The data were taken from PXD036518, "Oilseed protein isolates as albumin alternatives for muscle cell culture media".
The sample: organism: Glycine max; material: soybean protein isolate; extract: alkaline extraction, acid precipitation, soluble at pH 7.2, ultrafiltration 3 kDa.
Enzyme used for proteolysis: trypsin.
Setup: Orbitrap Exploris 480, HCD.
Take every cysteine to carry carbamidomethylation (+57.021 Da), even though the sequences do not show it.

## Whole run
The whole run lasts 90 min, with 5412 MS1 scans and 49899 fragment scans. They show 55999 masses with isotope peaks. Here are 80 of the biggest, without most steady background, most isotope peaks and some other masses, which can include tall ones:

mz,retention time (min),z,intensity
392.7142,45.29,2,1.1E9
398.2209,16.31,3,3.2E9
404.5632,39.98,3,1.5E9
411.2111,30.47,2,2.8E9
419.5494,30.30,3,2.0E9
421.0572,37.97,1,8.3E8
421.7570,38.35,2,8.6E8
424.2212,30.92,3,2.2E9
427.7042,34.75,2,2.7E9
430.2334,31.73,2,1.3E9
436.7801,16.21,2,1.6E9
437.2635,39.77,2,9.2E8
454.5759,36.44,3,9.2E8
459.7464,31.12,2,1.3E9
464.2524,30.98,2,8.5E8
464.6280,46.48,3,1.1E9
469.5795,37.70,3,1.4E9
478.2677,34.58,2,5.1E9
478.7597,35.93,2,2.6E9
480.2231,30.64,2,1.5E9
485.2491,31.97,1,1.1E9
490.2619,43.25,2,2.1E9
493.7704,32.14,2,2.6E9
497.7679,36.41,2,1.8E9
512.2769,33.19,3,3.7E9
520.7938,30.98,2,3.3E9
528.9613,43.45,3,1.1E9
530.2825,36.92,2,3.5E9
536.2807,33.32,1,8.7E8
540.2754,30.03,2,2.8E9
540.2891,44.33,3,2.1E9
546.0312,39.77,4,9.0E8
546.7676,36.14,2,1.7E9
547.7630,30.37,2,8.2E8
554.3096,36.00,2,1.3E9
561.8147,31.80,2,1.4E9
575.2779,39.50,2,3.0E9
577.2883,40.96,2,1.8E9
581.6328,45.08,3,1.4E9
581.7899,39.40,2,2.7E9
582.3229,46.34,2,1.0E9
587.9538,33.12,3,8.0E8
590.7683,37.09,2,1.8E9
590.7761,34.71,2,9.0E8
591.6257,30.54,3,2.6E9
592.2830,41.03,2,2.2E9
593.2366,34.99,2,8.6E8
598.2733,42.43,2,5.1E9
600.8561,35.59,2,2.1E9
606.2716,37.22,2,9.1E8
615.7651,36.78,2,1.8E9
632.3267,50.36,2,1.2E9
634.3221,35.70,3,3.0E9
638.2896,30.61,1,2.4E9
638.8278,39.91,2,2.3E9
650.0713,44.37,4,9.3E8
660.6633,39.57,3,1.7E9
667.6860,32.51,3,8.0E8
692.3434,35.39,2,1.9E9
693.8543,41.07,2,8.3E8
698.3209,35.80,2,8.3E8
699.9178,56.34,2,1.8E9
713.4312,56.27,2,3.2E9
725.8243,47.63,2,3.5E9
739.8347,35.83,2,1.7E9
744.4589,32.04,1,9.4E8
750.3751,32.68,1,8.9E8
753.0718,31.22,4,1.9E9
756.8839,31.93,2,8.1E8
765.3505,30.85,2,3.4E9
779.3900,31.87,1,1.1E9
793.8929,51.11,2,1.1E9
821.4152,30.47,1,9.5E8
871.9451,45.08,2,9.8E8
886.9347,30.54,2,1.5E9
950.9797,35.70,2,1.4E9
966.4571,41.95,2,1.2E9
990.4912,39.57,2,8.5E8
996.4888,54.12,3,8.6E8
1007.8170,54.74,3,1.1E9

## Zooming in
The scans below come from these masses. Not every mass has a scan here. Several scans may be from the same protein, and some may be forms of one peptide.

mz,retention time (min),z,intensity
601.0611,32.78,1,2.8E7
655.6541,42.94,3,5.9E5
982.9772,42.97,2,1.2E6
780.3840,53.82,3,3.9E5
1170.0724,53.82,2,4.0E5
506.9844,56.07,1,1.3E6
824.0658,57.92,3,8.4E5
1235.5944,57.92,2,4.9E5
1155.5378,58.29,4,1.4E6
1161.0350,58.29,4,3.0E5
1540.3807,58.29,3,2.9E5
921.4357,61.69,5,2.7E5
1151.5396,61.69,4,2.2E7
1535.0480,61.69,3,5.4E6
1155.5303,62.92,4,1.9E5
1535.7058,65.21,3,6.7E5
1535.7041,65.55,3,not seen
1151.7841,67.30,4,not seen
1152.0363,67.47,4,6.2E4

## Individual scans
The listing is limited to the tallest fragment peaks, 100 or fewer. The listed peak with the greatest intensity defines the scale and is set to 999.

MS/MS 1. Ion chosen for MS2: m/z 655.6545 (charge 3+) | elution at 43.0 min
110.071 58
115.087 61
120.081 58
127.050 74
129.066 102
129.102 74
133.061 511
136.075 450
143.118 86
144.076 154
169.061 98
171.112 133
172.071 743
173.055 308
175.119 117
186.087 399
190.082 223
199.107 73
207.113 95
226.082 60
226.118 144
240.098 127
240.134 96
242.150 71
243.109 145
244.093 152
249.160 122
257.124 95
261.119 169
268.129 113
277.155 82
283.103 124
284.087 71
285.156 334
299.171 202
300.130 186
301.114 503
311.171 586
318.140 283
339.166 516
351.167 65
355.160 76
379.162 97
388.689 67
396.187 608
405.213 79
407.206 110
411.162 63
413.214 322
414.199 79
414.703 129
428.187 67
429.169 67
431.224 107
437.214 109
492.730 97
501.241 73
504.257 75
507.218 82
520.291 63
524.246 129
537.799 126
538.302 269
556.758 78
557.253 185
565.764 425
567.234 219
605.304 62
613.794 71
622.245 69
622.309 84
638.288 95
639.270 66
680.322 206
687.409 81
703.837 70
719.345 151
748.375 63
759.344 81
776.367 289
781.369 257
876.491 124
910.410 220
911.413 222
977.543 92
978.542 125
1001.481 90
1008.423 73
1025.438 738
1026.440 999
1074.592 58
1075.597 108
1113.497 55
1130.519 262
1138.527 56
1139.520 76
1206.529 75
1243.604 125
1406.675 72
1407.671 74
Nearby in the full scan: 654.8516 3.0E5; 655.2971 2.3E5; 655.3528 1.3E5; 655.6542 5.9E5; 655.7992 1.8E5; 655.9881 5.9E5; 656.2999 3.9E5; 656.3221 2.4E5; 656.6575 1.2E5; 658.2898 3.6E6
Peak annotations:
y1 +N	133.061
y2 +G	190.082
y3 +Q	318.140
b4	504.257
b5 +T	605.304
b6 +N	719.345
b7 +G	776.367
b7 2+	388.689
b8 2+ +P	437.214
b9 +Q	1001.481
b9 2+	501.241
b10 +E	1130.519
b10 2+	565.764
b11 +I	1243.604
b11 2+	622.309
b12 +Y	1406.675
b12 2+	703.837
y2-H2O	172.071
y2-NH3	173.055
y3-H2O	300.130
y3-NH3	301.114
y4-H2O	428.187
y4-NH3	429.169
b6-H2O 2+	351.167
b7-NH3	759.344
b9-NH3 2+	492.730
b10-NH3	1113.497
b10-H2O 2+	556.758
b10-NH3 2+	557.253
b11-NH3 2+	613.794
a7	748.375
int. PQE	355.160
int. YTN	379.162
int. YIQ	405.213
Y immonium	136.075
b12 isotope	1407.671
Candidate peptides:
* RPSYTNGPQEIYIQQGN - 0.99
Protein: Glycinin G2 (GY2, P04405)

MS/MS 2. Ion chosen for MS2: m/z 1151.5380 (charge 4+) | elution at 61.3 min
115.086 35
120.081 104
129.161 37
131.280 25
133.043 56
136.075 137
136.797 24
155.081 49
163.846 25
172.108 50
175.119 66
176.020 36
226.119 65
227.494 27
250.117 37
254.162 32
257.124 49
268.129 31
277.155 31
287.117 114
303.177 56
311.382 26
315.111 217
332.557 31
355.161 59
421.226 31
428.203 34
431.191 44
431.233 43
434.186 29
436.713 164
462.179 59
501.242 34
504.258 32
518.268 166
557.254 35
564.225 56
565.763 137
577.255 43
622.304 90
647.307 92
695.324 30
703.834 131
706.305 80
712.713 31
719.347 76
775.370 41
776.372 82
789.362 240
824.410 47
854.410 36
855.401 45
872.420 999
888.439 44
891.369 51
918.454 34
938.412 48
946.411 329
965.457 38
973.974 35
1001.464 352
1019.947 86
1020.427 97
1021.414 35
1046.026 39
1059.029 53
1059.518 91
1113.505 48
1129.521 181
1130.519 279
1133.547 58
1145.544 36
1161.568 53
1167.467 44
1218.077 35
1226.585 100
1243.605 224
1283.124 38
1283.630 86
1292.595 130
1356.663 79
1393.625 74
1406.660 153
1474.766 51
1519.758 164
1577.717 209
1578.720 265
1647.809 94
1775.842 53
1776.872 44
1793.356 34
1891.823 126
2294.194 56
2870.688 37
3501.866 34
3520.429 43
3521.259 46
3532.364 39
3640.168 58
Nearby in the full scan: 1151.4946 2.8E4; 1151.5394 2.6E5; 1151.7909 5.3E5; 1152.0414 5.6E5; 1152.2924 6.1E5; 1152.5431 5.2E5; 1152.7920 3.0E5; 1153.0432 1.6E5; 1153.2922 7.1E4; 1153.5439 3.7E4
Against scan 1, this peptide measures about 2638.18 Da heavier. The peaks in common include that scan's b9, b9 2+, b10, b10 2+, b11, b11 2+, b12 and b12 2+.
Peak annotations:
y1 +R	175.119
y2 +Q	303.177
y3 +Q	431.233
y4 +S	518.268
y5 +E	647.307
y6 +Q	775.370
y7 +P	872.420
y7 2+	436.713
y9 +QE	1129.521
y10 +Y	1292.595
y11 +T	1393.625
y13 +PS	1577.717
y13 2+	789.362
y16 +PGC	1891.823
y16 2+	946.411
y17 2+ +F	1019.947
b2 +RP	254.162
b4 +SY	504.258
b6 +TN	719.347
b7 +G	776.372
b9 +PQ	1001.464
b9 2+	501.242
b10 +E	1130.519
b10 2+	565.763
b11 +I	1243.605
b11 2+	622.304
b12 +Y	1406.660
b12 2+	703.834
b13 +I	1519.758
b14 +Q	1647.809
b14 2+	824.410
b15 2+ +Q	888.439
b17 2+ +GN	973.974
b19 2+ +GI	1059.029
b22 2+ +FGM	1226.585
b23 2+ +I	1283.124
b24 2+ +F	1356.663
y7-H2O	854.410
b8-H2O	855.401
b8-H2O 2+	428.203
b10-NH3	1113.505
b10-NH3 2+	557.254
b12-NH3 2+	695.324
b17-NH3 2+	965.457
b22-NH3 2+	1218.077
int. GP	155.081
int. PQ	226.119
int. QQ	257.124
int. IY	277.155
int. PGC	315.111
int. PQE	355.161
int. FPGC	462.179
int. PSTYQE	706.305
F immonium	120.081
C(cam) immonium	133.043
Y immonium	136.075
b23 2+ isotope	1283.630
y13 isotope	1578.720
Candidate peptides:
* RPSYTNGPQEIYIQQGNGIFGMIFPGCPSTYQEPQESQQR - 0.99
Protein: Glycinin G2 (GY2, P04405)

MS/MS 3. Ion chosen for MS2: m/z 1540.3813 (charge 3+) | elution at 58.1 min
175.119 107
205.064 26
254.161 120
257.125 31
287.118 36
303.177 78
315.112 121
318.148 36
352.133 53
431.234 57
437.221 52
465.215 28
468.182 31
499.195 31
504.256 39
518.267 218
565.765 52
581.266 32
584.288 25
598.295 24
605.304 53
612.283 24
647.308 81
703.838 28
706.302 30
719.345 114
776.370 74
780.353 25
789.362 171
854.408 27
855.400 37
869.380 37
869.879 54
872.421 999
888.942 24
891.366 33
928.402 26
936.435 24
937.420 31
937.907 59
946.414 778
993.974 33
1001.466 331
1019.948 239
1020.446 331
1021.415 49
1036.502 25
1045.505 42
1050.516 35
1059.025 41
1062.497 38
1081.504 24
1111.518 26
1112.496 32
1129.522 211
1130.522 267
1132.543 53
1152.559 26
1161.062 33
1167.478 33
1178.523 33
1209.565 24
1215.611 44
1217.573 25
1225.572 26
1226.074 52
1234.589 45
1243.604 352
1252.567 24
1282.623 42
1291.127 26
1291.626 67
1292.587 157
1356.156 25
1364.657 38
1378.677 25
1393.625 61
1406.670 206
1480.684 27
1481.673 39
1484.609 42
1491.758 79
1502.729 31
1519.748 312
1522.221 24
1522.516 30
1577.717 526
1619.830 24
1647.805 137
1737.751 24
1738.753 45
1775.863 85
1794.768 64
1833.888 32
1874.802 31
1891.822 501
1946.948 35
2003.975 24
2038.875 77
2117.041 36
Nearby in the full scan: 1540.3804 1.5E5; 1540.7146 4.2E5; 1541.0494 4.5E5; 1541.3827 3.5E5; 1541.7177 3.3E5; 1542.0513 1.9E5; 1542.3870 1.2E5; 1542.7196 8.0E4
Relative to scan 2, this peptide measures about 16.00 Da heavier. The peaks in common include scan 2's y9, y10, y11, y13, y13 2+, y16, y16 2+ and y17 2+. Moved by the same mass, divided by the ion's charge: that scan's b22 2+ to 1234.589, b23 2+ to 1291.127, b24 2+ to 1364.657.
Peak annotations:
y1 +R	175.119
y2 +Q	303.177
y3 +Q	431.234
y4 +S	518.267
y5 +E	647.308
y7 +PQ	872.421
y9 +QE	1129.522
y10 +Y	1292.587
y11 +T	1393.625
y13 +PS	1577.717
y13 2+	789.362
y14 +C	1737.751
y14 2+	869.380
y15 +G	1794.768
y16 +P	1891.822
y16 2+	946.414
y17 +F	2038.875
y17 2+	1019.948
y20 2+ +GM(+15.99)I	1178.523
b2 +RP	254.161
b4 +SY	504.256
b5 +T	605.304
b6 +N	719.345
b7 +G	776.370
b10 +PQE	1130.522
b10 2+	565.765
b11 +I	1243.604
b12 +Y	1406.670
b12 2+	703.838
b13 +I	1519.748
b14 +Q	1647.805
b15 +Q	1775.863
b17 +GN	1946.948
b19 +GI	2117.041
b19 2+	1059.025
b21 2+ +FG	1161.062
b22 2+ +M(+15.99)	1234.589
b23 2+ +I	1291.127
b24 2+ +F	1364.657
y7-H2O	854.408
y9-H2O	1111.518
y13-H2O 2+	780.353
y16-NH3	1874.802
y16-NH3 2+	937.907
b13-NH3	1502.729
b18-NH3 2+	993.974
b19-NH3 2+	1050.516
b21-NH3 2+	1152.559
b22-NH3 2+	1226.074
b23-NH3 2+	1282.623
b24-NH3 2+	1356.156
a11	1215.611
a12	1378.677
a13	1491.758
int. GM(+15.99)	205.064
int. QQ	257.125
int. PGC	315.112
int. GM(+15.99)I	318.148
int. FGM(+15.99)	352.133
int. IFGM(+15.99)	465.215
int. PGCPS	499.195
int. PSTYQE	706.302
y14 2+ isotope	869.879
y17 2+ isotope	1020.446
b23 2+ isotope	1291.626
y14 isotope	1738.753
Candidate peptides:
* RPSYTNGPQEIYIQQGNGIFGM(+15.99)IFPGCPSTYQEPQESQQR - 0.99
Protein: Glycinin G2 (GY2, P04405)

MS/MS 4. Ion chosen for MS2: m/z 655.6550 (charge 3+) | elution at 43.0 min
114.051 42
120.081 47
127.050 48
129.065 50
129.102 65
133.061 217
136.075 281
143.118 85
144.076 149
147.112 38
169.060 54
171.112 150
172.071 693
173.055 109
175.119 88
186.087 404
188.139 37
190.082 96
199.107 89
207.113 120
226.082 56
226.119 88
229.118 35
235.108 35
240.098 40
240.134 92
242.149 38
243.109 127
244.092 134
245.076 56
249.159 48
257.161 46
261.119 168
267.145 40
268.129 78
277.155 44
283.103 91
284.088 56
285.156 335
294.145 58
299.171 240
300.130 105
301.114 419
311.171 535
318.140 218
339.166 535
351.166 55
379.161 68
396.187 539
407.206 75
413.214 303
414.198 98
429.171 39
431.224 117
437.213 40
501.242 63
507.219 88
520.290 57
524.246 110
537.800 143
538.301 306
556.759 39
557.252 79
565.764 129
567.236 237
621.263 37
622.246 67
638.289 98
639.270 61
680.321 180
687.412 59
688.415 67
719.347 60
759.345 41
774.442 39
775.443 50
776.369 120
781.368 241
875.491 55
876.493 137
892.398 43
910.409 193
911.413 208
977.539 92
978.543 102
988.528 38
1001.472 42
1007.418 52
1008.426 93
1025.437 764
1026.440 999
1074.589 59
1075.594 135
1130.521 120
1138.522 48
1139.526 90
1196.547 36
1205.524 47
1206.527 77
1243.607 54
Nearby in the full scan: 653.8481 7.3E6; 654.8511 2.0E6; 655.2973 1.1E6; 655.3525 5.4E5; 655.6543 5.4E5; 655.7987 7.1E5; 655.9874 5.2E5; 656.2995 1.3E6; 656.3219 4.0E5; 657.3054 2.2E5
Same precursor as scan 1 and at about the same time. Shared peaks include scan 1's b9, b9 2+, b10, b10 2+, b11, y1, y2 and y3.
Peak annotations:
y1 +N	133.061
y2 +G	190.082
y3 +Q	318.140
b6	719.347
b7 +G	776.369
b8 2+ +P	437.213
b9 +Q	1001.472
b9 2+	501.242
b10 +E	1130.521
b10 2+	565.764
b11 +I	1243.607
y2-H2O	172.071
y2-NH3	173.055
y3-H2O	300.130
y3-NH3	301.114
y4-NH3	429.171
b7-NH3	759.345
b10-H2O 2+	556.759
b10-NH3 2+	557.252
Y immonium	136.075
Candidate peptides:
* RPSYTNGPQEIYIQQGN - 0.95
Protein: Glycinin G2 (GY2, P04405)

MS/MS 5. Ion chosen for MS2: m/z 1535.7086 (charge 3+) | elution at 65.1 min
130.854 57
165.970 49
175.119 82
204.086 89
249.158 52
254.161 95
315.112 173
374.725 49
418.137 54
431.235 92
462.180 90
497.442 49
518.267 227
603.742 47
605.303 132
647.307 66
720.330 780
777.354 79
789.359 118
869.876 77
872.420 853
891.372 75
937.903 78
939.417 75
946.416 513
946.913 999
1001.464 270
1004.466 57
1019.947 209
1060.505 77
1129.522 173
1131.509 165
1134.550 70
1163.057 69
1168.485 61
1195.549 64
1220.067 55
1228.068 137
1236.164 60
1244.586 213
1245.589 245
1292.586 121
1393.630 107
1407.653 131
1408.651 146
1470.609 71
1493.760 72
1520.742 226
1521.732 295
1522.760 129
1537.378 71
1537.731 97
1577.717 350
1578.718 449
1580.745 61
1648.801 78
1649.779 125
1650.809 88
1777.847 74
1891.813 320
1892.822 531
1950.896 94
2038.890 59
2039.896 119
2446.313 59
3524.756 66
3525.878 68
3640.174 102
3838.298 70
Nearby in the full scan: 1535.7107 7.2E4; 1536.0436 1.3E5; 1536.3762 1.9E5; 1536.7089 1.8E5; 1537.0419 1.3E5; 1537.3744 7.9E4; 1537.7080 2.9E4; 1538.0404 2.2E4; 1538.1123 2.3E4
Peak annotations:
y1 +R	175.119
y3 +QQ	431.235
y4 +S	518.267
y5 +E	647.307
y7 +PQ	872.420
y8 +E	1001.464
y9 +Q	1129.522
y10 +Y	1292.586
y11 +T	1393.630
y13 +PS	1577.717
y13 2+	789.359
y16 +PGC	1891.813
y16 2+	946.416
y17 +F	2038.890
y17 2+	1019.947
b2 +RP	254.161
b5 +SYT	605.303
b6 +N(+0.98)	720.330
b7 +G	777.354
b10 +PQE	1131.509
b11 +I	1244.586
b12 +Y	1407.653
b13 +I	1520.742
b14 +Q(+0.98)	1649.779
b15 +Q	1777.847
y16-NH3 2+	937.903
int. PGC	315.112
int. FPGC	462.180
y16 2+ isotope	946.913
b11 isotope	1245.589
b12 isotope	1408.651
b13 isotope	1521.732
y13 isotope	1578.718
y16 isotope	1892.822
y17 isotope	2039.896
Candidate peptides:
* RPSYTN(+0.98)GPQEIYIQ(+0.98)QGNGIFGMIFPGCPSTYQEPQESQQR - 0.45
* RPSYTN(+0.98)GPQEIYIQQGN(+0.98)GIFGMIFPGCPSTYQEPQESQQR - 0.25
* RPSYTN(+0.98)GPQEIYIQQGNGIFGMIFPGCPSTYQEPQESQQR as its M+1 isotope - 0.10
* RPSYTN(+0.98)GPQEIYIQQ(+0.98)GNGIFGMIFPGCPSTYQEPQESQQR - 0.10
Protein: Glycinin G2 (GY2, P04405)

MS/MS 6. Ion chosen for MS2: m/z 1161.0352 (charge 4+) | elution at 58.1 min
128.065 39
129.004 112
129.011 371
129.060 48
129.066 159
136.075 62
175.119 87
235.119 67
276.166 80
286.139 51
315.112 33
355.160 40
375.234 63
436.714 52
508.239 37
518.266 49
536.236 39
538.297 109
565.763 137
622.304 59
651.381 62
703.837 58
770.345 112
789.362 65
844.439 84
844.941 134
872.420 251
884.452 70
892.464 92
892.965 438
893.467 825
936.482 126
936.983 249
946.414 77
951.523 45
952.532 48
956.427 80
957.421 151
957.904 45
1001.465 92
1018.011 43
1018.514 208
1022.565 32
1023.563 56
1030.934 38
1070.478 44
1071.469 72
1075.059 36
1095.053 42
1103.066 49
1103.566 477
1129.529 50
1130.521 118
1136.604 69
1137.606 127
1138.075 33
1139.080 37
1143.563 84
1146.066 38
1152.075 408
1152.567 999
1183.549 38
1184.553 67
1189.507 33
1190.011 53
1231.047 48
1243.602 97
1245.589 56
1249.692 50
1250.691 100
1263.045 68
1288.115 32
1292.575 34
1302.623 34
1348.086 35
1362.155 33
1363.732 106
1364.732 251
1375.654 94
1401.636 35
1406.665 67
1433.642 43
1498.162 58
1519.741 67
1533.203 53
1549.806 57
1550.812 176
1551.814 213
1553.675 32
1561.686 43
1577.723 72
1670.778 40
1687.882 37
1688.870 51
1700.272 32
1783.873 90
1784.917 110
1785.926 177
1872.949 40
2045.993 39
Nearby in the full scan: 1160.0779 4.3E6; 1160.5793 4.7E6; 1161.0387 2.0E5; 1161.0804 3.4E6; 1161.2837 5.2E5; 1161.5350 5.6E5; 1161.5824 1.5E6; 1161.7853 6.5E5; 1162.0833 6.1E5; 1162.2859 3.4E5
Peak annotations: no assignments
Candidate peptides: none found

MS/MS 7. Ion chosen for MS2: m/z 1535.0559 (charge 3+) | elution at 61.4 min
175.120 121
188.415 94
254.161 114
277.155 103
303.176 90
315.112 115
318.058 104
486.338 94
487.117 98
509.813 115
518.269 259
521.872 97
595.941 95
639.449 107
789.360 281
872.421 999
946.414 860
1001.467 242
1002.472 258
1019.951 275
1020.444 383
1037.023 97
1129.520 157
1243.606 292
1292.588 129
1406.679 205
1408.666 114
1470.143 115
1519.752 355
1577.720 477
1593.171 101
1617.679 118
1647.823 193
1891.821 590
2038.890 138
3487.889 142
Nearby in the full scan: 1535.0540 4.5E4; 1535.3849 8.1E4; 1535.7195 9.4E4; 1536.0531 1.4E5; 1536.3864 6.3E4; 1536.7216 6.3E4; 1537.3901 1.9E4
Same neutral mass as scan 2, at another charge and at about the same time. Recurring here: that scan's y7, y9, y10, y13, y13 2+, y16, y16 2+ and y17 2+.
Peak annotations:
y1 +R	175.120
y2 +Q	303.176
y4 +SQ	518.269
y7 +PQE	872.421
y9 +QE	1129.520
y10 +Y	1292.588
y13 +PST	1577.720
y13 2+	789.360
y16 +PGC	1891.821
y16 2+	946.414
y17 +F	2038.890
y17 2+	1019.951
b2 +RP	254.161
b9	1001.467
b11 +EI	1243.606
b12 +Y	1406.679
b13 +I	1519.752
b14 +Q	1647.823
b18 2+	1002.472
y26-NH3 2+	1470.143
int. IY	277.155
int. PGC	315.112
y17 2+ isotope	1020.444
Candidate peptides:
* RPSYTNGPQEIYIQQGNGIFGMIFPGCPSTYQEPQESQQR - 0.90
Protein: Glycinin G2 (GY2, P04405)

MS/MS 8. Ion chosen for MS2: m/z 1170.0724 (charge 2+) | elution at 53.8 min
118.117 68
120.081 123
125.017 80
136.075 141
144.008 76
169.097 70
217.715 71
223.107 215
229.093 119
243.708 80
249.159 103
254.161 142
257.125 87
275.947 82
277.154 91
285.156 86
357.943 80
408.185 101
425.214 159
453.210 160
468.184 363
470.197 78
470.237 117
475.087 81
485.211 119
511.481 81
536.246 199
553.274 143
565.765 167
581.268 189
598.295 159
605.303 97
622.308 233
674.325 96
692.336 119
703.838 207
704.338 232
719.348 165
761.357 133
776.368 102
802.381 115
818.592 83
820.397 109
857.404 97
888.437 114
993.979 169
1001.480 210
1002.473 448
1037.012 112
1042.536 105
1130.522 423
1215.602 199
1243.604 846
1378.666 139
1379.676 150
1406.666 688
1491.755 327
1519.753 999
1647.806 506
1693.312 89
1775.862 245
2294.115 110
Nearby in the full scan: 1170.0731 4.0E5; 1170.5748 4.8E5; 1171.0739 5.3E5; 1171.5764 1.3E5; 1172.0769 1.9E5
Relative to scan 4, this peptide measures about 374.19 Da heavier. The peaks in common include scan 4's b6, b7, b9, b10, b10 2+ and b11. Moved by the same mass: that scan's y3 to 692.336 (y7 here).
Peak annotations:
y2 +FG	223.107
y7	692.336
y8 +Q	820.397
b2 +RP	254.161
b5 +SYT	605.303
b6 +N	719.348
b7 +G	776.368
b9 +PQ	1001.480
b10 +E	1130.522
b10 2+	565.765
b11 +I	1243.604
b11 2+	622.308
b12 +Y	1406.666
b12 2+	703.838
b13 +I	1519.753
b14 +Q	1647.806
b15 +Q	1775.862
b15 2+	888.437
b18 2+ +GNG	1002.473
b18-NH3 2+	993.979
a12	1378.666
a13	1491.755
int. GNG	229.093
int. IY-CO	249.159
int. QQ	257.125
int. IY	277.154
int. NGI	285.156
F immonium	120.081
Y immonium	136.075
b12 2+ isotope	704.338
a12 isotope	1379.676
Candidate peptides:
* RPSYTNGPQEIYIQQGNGIFG - 0.99
Protein: Glycinin G2 (GY2, P04405)

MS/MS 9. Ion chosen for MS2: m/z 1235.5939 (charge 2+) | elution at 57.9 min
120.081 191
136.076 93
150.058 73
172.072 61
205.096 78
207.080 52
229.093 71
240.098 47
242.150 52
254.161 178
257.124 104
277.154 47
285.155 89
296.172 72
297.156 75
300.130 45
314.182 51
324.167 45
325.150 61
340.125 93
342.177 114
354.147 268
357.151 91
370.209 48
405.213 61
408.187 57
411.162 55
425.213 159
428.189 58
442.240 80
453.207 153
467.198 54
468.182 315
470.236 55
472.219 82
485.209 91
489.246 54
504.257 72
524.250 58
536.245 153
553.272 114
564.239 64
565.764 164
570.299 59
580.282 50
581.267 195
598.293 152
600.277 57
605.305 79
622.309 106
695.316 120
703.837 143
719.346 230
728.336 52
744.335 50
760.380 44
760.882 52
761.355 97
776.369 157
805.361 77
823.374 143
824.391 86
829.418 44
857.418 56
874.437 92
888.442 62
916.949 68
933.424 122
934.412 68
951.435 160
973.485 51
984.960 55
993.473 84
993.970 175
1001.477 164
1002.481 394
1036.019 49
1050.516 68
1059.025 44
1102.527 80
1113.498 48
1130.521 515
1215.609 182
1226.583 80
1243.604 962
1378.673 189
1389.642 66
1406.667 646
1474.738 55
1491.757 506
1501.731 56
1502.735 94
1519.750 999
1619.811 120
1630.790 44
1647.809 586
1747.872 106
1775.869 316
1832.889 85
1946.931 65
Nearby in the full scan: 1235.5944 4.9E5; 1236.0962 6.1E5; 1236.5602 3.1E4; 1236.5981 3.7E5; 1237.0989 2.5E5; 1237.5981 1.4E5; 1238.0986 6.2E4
Compared with scan 8, the neutral mass is about 131.04 Da heavier. The peaks in common include scan 8's b11 2+, b12, b12 2+, b13, b14, b15, b15 2+ and b18 2+. Moved by the same mass: that scan's y2 to 354.147 (y3 here), y7 to 823.374 (y8 here), y8 to 951.435 (y9 here).
Peak annotations:
y1 +M	150.058
y2 +G	207.080
y3 +F	354.147
y5 +GI	524.250
y7 +GN	695.316
y8 +Q	823.374
y9 +Q	951.435
b2 +RP	254.161
b4 +SY	504.257
b5 +T	605.305
b6 +N	719.346
b7 +G	776.369
b9 +PQ	1001.477
b10 +E	1130.521
b11 +I	1243.604
b11 2+	622.309
b12 +Y	1406.667
b12 2+	703.837
b13 +I	1519.750
b13 2+	760.380
b14 +Q	1647.809
b15 +Q	1775.869
b15 2+	888.442
b16 +G	1832.889
b16 2+	916.949
b17 +N	1946.931
b18 2+ +G	1002.481
b19 2+ +I	1059.025
y9-NH3	934.412
b3-NH3	324.167
b10-NH3	1113.498
b12-NH3	1389.642
b13-H2O	1501.731
b13-NH3	1502.735
b14-NH3	1630.790
b18-H2O 2+	993.473
b18-NH3 2+	993.970
b19-NH3 2+	1050.516
a9	973.485
a10	1102.527
a11	1215.609
a12	1378.673
a13	1491.757
a14	1619.811
a15	1747.872
p-H2O 2+	1226.583
int. NG	172.072
int. FG	205.096
int. GNG	229.093
int. IQ	242.150
int. QQ	257.124
int. IY	277.154
int. NGI	285.155
int. QGN	300.130
int. GNGI	342.177
int. QGNG	357.151
int. IQQ	370.209
int. YIQ	405.213
int. QQGN	428.189
F immonium	120.081
Y immonium	136.076
b13 2+ isotope	760.882
Candidate peptides:
* RPSYTNGPQEIYIQQGNGIFGM - 0.99
Protein: Glycinin G2 (GY2, P04405)

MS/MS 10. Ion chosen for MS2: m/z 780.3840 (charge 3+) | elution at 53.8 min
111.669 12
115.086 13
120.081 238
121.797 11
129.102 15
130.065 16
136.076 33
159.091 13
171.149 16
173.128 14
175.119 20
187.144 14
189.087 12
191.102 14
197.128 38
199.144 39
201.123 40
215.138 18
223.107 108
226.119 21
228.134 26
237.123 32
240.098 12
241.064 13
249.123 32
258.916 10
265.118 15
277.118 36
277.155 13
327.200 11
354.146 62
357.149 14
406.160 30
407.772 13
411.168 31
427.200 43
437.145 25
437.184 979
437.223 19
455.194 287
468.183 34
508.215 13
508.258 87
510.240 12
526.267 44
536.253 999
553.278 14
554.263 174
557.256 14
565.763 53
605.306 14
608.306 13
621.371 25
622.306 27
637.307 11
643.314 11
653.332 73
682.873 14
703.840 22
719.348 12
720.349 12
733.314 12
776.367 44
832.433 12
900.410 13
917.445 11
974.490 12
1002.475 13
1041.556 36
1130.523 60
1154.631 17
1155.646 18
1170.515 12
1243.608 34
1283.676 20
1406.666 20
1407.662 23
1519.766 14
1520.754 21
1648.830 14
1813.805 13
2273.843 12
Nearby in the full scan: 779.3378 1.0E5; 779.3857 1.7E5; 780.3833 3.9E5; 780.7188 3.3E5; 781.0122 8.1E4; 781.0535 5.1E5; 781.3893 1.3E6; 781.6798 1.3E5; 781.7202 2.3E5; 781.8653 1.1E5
Same neutral mass as scan 8, in a different charge state and at about the same time. Shared peaks include that scan's b10 2+, b11, b11 2+, b12, b12 2+, b13, b18 2+ and y2.
Peak annotations:
y2 +FG	223.107
b5	605.306
b6 +N	719.348
b7 +G	776.367
b10 +PQE	1130.523
b10 2+	565.763
b11 +I	1243.608
b11 2+	622.306
b12 +Y	1406.666
b12 2+	703.840
b13 +I	1519.766
b18 2+	1002.475
b10-NH3 2+	557.256
F immonium	120.081
Y immonium	136.076
b12 isotope	1407.662
Candidate peptides:
* RPSYTNGPQEIYIQQGNGIFG - 0.98
Protein: Glycinin G2 (GY2, P04405)

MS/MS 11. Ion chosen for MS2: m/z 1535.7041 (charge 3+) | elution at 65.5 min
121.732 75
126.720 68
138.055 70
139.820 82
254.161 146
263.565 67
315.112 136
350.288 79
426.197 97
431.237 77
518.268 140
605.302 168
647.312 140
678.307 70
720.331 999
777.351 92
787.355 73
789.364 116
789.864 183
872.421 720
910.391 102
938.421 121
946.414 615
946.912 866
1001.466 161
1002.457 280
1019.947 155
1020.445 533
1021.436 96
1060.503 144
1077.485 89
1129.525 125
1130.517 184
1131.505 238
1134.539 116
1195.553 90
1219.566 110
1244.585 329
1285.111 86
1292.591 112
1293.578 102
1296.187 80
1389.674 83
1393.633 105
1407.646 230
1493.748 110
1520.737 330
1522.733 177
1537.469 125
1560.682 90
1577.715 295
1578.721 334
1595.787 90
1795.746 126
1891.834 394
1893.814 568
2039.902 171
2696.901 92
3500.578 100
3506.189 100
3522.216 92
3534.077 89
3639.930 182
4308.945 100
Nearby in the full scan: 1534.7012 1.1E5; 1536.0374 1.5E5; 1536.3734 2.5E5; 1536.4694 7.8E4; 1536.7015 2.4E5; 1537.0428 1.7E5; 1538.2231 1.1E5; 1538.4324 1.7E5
Compared with scan 7, the neutral mass is about 1.94 Da heavier. Recurring here: scan 7's y7, y9, y10, y13, y13 2+, y16, y16 2+ and y17 2+.
Peak annotations:
y3 +QQR	431.237
y4 +S	518.268
y5 +E	647.312
y7 +PQ	872.421
y8 +E	1001.466
y9 +Q	1129.525
y10 +Y	1292.591
y11 +T	1393.633
y13 +PS	1577.715
y13 2+	789.364
y16 +PGC	1891.834
y16 2+	946.414
y17 2+ +F	1019.947
b2 +RP	254.161
b5 +SYT	605.302
b6 +N(+0.98)	720.331
b7 +G	777.351
b9 +PQ	1002.457
b10 +E	1131.505
b11 +I	1244.585
b12 +Y	1407.646
b13 +I	1520.737
y13-NH3	1560.682
int. PGC	315.112
y13 2+ isotope	789.864
y16 2+ isotope	946.912
y13 isotope	1578.721
Candidate peptides:
* RPSYTN(+0.98)GPQEIYIQQGN(+0.98)GIFGMIFPGCPSTYQEPQESQQR - 0.85
* RPSYTN(+0.98)GPQEIYIQQ(+0.98)GNGIFGMIFPGCPSTYQEPQESQQR - 0.05
* RPSYTN(+0.98)GPQEIYIQ(+0.98)QGNGIFGMIFPGCPSTYQEPQESQQR - 0.05
Positional isomers that this scan does not fully resolve.
Protein: Glycinin G2 (GY2, P04405)

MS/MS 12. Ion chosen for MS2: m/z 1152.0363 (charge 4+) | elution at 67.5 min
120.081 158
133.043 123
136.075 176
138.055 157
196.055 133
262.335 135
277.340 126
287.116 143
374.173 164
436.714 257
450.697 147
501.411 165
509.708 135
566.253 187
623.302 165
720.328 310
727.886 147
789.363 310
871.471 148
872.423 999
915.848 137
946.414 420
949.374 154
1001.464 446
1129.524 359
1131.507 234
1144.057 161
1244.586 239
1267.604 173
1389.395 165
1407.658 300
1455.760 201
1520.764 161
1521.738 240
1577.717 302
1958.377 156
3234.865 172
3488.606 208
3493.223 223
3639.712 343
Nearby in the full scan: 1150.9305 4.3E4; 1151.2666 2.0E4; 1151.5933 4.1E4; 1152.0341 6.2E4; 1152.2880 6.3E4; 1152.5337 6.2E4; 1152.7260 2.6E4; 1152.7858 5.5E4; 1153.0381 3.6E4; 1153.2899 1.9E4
Peak annotations:
y7	872.423
y7 2+	436.714
y8 +E	1001.464
y9 +Q	1129.524
y13	1577.717
y13 2+	789.363
y16 2+ +PGC	946.414
b6	720.328
b10	1131.507
b10 2+	566.253
b11 +I	1244.586
b12 +Y	1407.658
F immonium	120.081
C(cam) immonium	133.043
Y immonium	136.075
Candidate peptides:
* RPSYTN(+0.98)GPQEIYIQQGNGIFGMIFPGCPSTYQEPQESQQR as its M+1 isotope - 0.85
* RPSYTN(+0.98)GPQEIYIQQGN(+0.98)GIFGMIFPGCPSTYQEPQESQQR - 0.05
Protein: Glycinin G2 (GY2, P04405)

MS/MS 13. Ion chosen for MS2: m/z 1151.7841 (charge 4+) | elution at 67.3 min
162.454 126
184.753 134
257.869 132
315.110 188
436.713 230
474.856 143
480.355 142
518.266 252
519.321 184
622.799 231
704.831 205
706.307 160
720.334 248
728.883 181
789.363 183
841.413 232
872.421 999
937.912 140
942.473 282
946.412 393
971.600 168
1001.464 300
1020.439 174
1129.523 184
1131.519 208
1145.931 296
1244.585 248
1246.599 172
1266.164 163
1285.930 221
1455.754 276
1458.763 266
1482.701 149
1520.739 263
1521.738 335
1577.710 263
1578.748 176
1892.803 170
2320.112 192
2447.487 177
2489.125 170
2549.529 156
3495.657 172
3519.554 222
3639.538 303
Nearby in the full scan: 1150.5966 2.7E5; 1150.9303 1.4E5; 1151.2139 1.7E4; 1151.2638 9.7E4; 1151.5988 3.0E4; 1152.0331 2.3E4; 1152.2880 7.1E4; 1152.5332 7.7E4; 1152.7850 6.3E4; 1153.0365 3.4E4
Relative to scan 11, this peptide measures about 0.98 Da lighter. The peaks in common include scan 11's b13, y4, y7, y8, y9, y13, y13 2+ and y16 2+.
Peak annotations:
y4	518.266
y7 +PQE	872.421
y7 2+	436.713
y8 +E	1001.464
y9 +Q	1129.523
y13	1577.710
y13 2+	789.363
y16 2+ +PGC	946.412
b6	720.334
b10	1131.519
b11 +I	1244.585
b11 2+	622.799
b13 +YI	1520.739
y16-NH3 2+	937.912
int. PGC	315.110
int. PSTYQE	706.307
b13 isotope	1521.738
Candidate peptides:
* RPSYTN(+0.98)GPQEIYIQQGNGIFGMIFPGCPSTYQEPQESQQR - 0.85
Protein: Glycinin G2 (GY2, P04405)

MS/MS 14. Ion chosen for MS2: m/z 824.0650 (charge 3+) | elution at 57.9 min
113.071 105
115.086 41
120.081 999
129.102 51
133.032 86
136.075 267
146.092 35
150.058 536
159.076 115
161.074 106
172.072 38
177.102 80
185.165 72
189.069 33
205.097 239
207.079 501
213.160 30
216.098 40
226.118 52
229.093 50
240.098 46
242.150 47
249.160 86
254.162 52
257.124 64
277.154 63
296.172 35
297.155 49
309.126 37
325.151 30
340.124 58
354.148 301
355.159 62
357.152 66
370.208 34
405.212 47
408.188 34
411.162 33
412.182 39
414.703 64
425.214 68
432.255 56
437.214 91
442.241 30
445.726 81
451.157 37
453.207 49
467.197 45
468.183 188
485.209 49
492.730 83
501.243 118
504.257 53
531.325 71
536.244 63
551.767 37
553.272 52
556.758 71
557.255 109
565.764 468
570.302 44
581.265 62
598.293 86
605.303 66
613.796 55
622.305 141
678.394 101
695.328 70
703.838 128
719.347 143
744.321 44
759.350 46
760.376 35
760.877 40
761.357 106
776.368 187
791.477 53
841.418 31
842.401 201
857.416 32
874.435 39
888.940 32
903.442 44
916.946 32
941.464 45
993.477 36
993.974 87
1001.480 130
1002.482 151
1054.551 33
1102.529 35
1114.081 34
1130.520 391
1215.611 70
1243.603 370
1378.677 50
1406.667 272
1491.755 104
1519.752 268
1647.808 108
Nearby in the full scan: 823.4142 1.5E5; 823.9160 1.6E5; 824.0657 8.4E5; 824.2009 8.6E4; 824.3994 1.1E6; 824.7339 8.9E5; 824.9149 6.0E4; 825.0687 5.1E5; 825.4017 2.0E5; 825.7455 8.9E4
The same neutral mass as scan 9, at another charge and at about the same time. The peaks in common include that scan's b13, b13 2+, b14, b16 2+, b18 2+, y1, y2 and y3.
Peak annotations:
y1 +M	150.058
y2 +G	207.079
y3 +F	354.148
b2 +RP	254.162
b4 +SY	504.257
b5 +T	605.303
b6 +N	719.347
b7 +G	776.368
b8 2+ +P	437.214
b9 +Q	1001.480
b9 2+	501.243
b10 +E	1130.520
b10 2+	565.764
b11 +I	1243.603
b11 2+	622.305
b12 +Y	1406.667
b12 2+	703.838
b13 +I	1519.752
b13 2+	760.376
b14 +Q	1647.808
b16 2+ +QG	916.946
b18 2+ +NG	1002.482
y2-H2O	189.069
b9-NH3 2+	492.730
b10-H2O 2+	556.758
b10-NH3 2+	557.255
b11-NH3 2+	613.796
b18-H2O 2+	993.477
b18-NH3 2+	993.974
a10	1102.529
a11	1215.611
a12	1378.677
a13	1491.755
int. NG	172.072
int. FG-CO	177.102
int. FG	205.097
int. TN	216.098
int. PQ	226.118
int. GNG	229.093
int. IQ	242.150
int. IY-CO	249.160
int. QQ	257.124
int. IY	277.154
int. PQE	355.159
int. QGNG	357.152
int. IQQ	370.208
int. YIQ	405.212
int. GPQE	412.182
F immonium	120.081
Y immonium	136.075
b13 2+ isotope	760.877
Candidate peptides:
* RPSYTNGPQEIYIQQGNGIFGM - 0.99
Protein: Glycinin G2 (GY2, P04405)

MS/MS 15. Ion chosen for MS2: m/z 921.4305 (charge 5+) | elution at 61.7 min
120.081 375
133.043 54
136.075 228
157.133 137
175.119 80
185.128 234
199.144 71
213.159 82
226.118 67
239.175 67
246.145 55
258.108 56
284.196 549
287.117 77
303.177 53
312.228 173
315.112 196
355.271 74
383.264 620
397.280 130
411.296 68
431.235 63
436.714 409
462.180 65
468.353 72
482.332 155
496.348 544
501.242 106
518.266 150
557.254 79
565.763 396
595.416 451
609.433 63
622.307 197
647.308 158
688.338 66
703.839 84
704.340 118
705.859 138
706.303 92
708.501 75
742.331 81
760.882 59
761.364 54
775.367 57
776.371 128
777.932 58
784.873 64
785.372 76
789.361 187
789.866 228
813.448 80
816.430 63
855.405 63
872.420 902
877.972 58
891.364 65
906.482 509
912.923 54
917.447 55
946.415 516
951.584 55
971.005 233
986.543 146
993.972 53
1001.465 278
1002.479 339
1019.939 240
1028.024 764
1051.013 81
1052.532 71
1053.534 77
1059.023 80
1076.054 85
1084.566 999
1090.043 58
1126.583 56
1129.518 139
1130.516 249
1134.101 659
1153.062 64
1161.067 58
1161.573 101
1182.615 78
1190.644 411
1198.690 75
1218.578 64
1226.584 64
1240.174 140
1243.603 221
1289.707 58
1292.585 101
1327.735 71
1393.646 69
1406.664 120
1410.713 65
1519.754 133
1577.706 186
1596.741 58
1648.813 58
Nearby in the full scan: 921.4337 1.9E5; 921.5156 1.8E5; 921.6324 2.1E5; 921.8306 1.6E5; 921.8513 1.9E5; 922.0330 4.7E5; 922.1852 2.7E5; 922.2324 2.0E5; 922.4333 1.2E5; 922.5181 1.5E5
Same neutral mass as scan 2, in a different charge state and at about the same time. Recurring here: that scan's y7 2+, y9, y10, y11, y13, y13 2+, y16 2+ and y17 2+.
Peak annotations:
y1 +R	175.119
y2 +Q	303.177
y3 +Q	431.235
y4 +S	518.266
y5 +E	647.308
y6 +Q	775.367
y7 +P	872.420
y7 2+	436.714
y9 +QE	1129.518
y10 +Y	1292.585
y11 +T	1393.646
y13 +PS	1577.706
y13 2+	789.361
y16 2+ +PGC	946.415
y17 2+ +F	1019.939
b7	776.371
b9 2+ +PQ	501.242
b10 +E	1130.516
b10 2+	565.763
b11 +I	1243.603
b11 2+	622.307
b12 +Y	1406.664
b12 2+	703.839
b13 +I	1519.754
b18 2+	1002.479
b19 2+ +I	1059.023
b21 2+ +FG	1161.067
b22 2+ +M	1226.584
b8-H2O	855.405
b10-NH3 2+	557.254
b18-NH3 2+	993.972
b29-H2O 2+	1596.741
int. PGC	315.112
int. FPGC	462.180
int. PSTYQE	706.303
F immonium	120.081
C(cam) immonium	133.043
Y immonium	136.075
b12 2+ isotope	704.340
y13 2+ isotope	789.866
b21 2+ isotope	1161.573
Candidate peptides:
* RPSYTNGPQEIYIQQGNGIFGMIFPGCPSTYQEPQESQQR - 0.99
Protein: Glycinin G2 (GY2, P04405)

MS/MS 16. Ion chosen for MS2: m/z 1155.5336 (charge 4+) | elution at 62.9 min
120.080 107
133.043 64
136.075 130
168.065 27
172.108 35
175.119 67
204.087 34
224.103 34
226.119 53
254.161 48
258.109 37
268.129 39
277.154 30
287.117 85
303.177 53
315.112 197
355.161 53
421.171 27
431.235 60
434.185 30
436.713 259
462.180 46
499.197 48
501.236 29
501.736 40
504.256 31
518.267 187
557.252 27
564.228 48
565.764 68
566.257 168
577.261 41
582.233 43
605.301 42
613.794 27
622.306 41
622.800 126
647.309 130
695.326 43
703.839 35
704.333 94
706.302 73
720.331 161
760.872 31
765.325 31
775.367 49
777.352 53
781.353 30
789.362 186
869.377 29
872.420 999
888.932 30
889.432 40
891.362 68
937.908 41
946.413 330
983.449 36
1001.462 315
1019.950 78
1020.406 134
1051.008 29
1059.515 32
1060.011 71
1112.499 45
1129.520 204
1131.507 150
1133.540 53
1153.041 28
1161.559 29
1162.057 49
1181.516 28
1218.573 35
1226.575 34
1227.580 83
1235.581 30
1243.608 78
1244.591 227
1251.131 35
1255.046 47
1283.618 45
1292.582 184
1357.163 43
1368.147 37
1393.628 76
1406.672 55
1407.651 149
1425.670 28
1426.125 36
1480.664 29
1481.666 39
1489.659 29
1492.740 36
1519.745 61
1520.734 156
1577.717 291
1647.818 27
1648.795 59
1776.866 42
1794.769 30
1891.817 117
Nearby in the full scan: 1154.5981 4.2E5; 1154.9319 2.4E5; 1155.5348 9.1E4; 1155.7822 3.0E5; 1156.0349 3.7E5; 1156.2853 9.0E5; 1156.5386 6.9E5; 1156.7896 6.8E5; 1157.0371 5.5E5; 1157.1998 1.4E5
Same neutral mass as scan 3, at another charge, but 5 min later. Shared peaks include that scan's y11, y13, y13 2+, y14 2+, y15, y16, y16 2+ and y17 2+.
Peak annotations:
y1 +R	175.119
y2 +Q	303.177
y3 +Q	431.235
y4 +S	518.267
y5 +E	647.309
y6 +Q	775.367
y7 +P	872.420
y7 2+	436.713
y9 +QE	1129.520
y10 +Y	1292.582
y11 +T	1393.628
y12 +S	1480.664
y13 +P	1577.717
y13 2+	789.362
y14 2+ +C	869.377
y15 +G	1794.769
y16 +P	1891.817
y16 2+	946.413
y17 2+ +F	1019.950
b2 +RP	254.161
b4 +SY	504.256
b5 +T	605.301
b10 2+	565.764
b11 +I	1243.608
b11 2+	622.306
b12 +Y	1406.672
b12 2+	703.839
b13 +I	1519.745
b14 +Q	1647.818
y8-H2O	983.449
y16-NH3 2+	937.908
b10-NH3 2+	557.252
b11-NH3	1226.575
b11-NH3 2+	613.794
b12-NH3 2+	695.326
int. PQ	226.119
int. QE	258.109
int. IY	277.154
int. PGC	315.112
int. PQE	355.161
int. YQE	421.171
int. FPGC	462.180
int. PGCPS	499.197
int. PSTYQ	577.261
int. PSTYQE	706.302
F immonium	120.080
C(cam) immonium	133.043
Y immonium	136.075
y12 isotope	1481.666
Candidate peptides:
* RPSYTNGPQEIYIQQGNGIFGM(+15.99)IFPGCPSTYQEPQESQQR - 0.99
Protein: Glycinin G2 (GY2, P04405)

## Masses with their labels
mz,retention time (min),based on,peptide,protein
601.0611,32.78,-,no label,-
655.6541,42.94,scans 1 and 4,RPSYTNGPQEIYIQQGN,GY2
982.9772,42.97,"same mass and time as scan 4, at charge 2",RPSYTNGPQEIYIQQGN,GY2
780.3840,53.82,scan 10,RPSYTNGPQEIYIQQGNGIFG,GY2
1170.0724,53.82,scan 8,RPSYTNGPQEIYIQQGNGIFG,GY2
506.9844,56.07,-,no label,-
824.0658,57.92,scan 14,RPSYTNGPQEIYIQQGNGIFGM,GY2
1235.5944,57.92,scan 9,RPSYTNGPQEIYIQQGNGIFGM,GY2
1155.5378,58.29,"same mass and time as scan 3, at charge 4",RPSYTNGPQEIYIQQGNGIFGM(+15.99)IFPGCPSTYQEPQESQQR,GY2
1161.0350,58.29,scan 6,no label,-
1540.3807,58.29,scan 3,RPSYTNGPQEIYIQQGNGIFGM(+15.99)IFPGCPSTYQEPQESQQR,GY2
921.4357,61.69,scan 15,RPSYTNGPQEIYIQQGNGIFGMIFPGCPSTYQEPQESQQR,GY2
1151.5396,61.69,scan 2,RPSYTNGPQEIYIQQGNGIFGMIFPGCPSTYQEPQESQQR,GY2
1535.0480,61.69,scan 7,RPSYTNGPQEIYIQQGNGIFGMIFPGCPSTYQEPQESQQR,GY2
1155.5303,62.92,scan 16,RPSYTNGPQEIYIQQGNGIFGM(+15.99)IFPGCPSTYQEPQESQQR,GY2
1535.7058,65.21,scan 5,RPSYTN(+0.98)GPQEIYIQ(+0.98)QGNGIFGMIFPGCPSTYQEPQESQQR (modification uncertain),GY2
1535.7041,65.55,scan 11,RPSYTN(+0.98)GPQEIYIQQGN(+0.98)GIFGMIFPGCPSTYQEPQESQQR (site uncertain),GY2
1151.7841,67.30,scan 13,RPSYTN(+0.98)GPQEIYIQQGNGIFGMIFPGCPSTYQEPQESQQR,GY2
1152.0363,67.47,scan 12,RPSYTN(+0.98)GPQEIYIQQGNGIFGMIFPGCPSTYQEPQESQQR as its M+1 isotope (modification uncertain),GY2

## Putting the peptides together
- Scans 1, 2, 3, 4, 5, 7, 8, 9, 10, 11, 12, 13, 14, 15 and 16: 4 peptides of Glycinin G2 (GY2, P04405). These scans cover residues 78-117 of its 485 residues.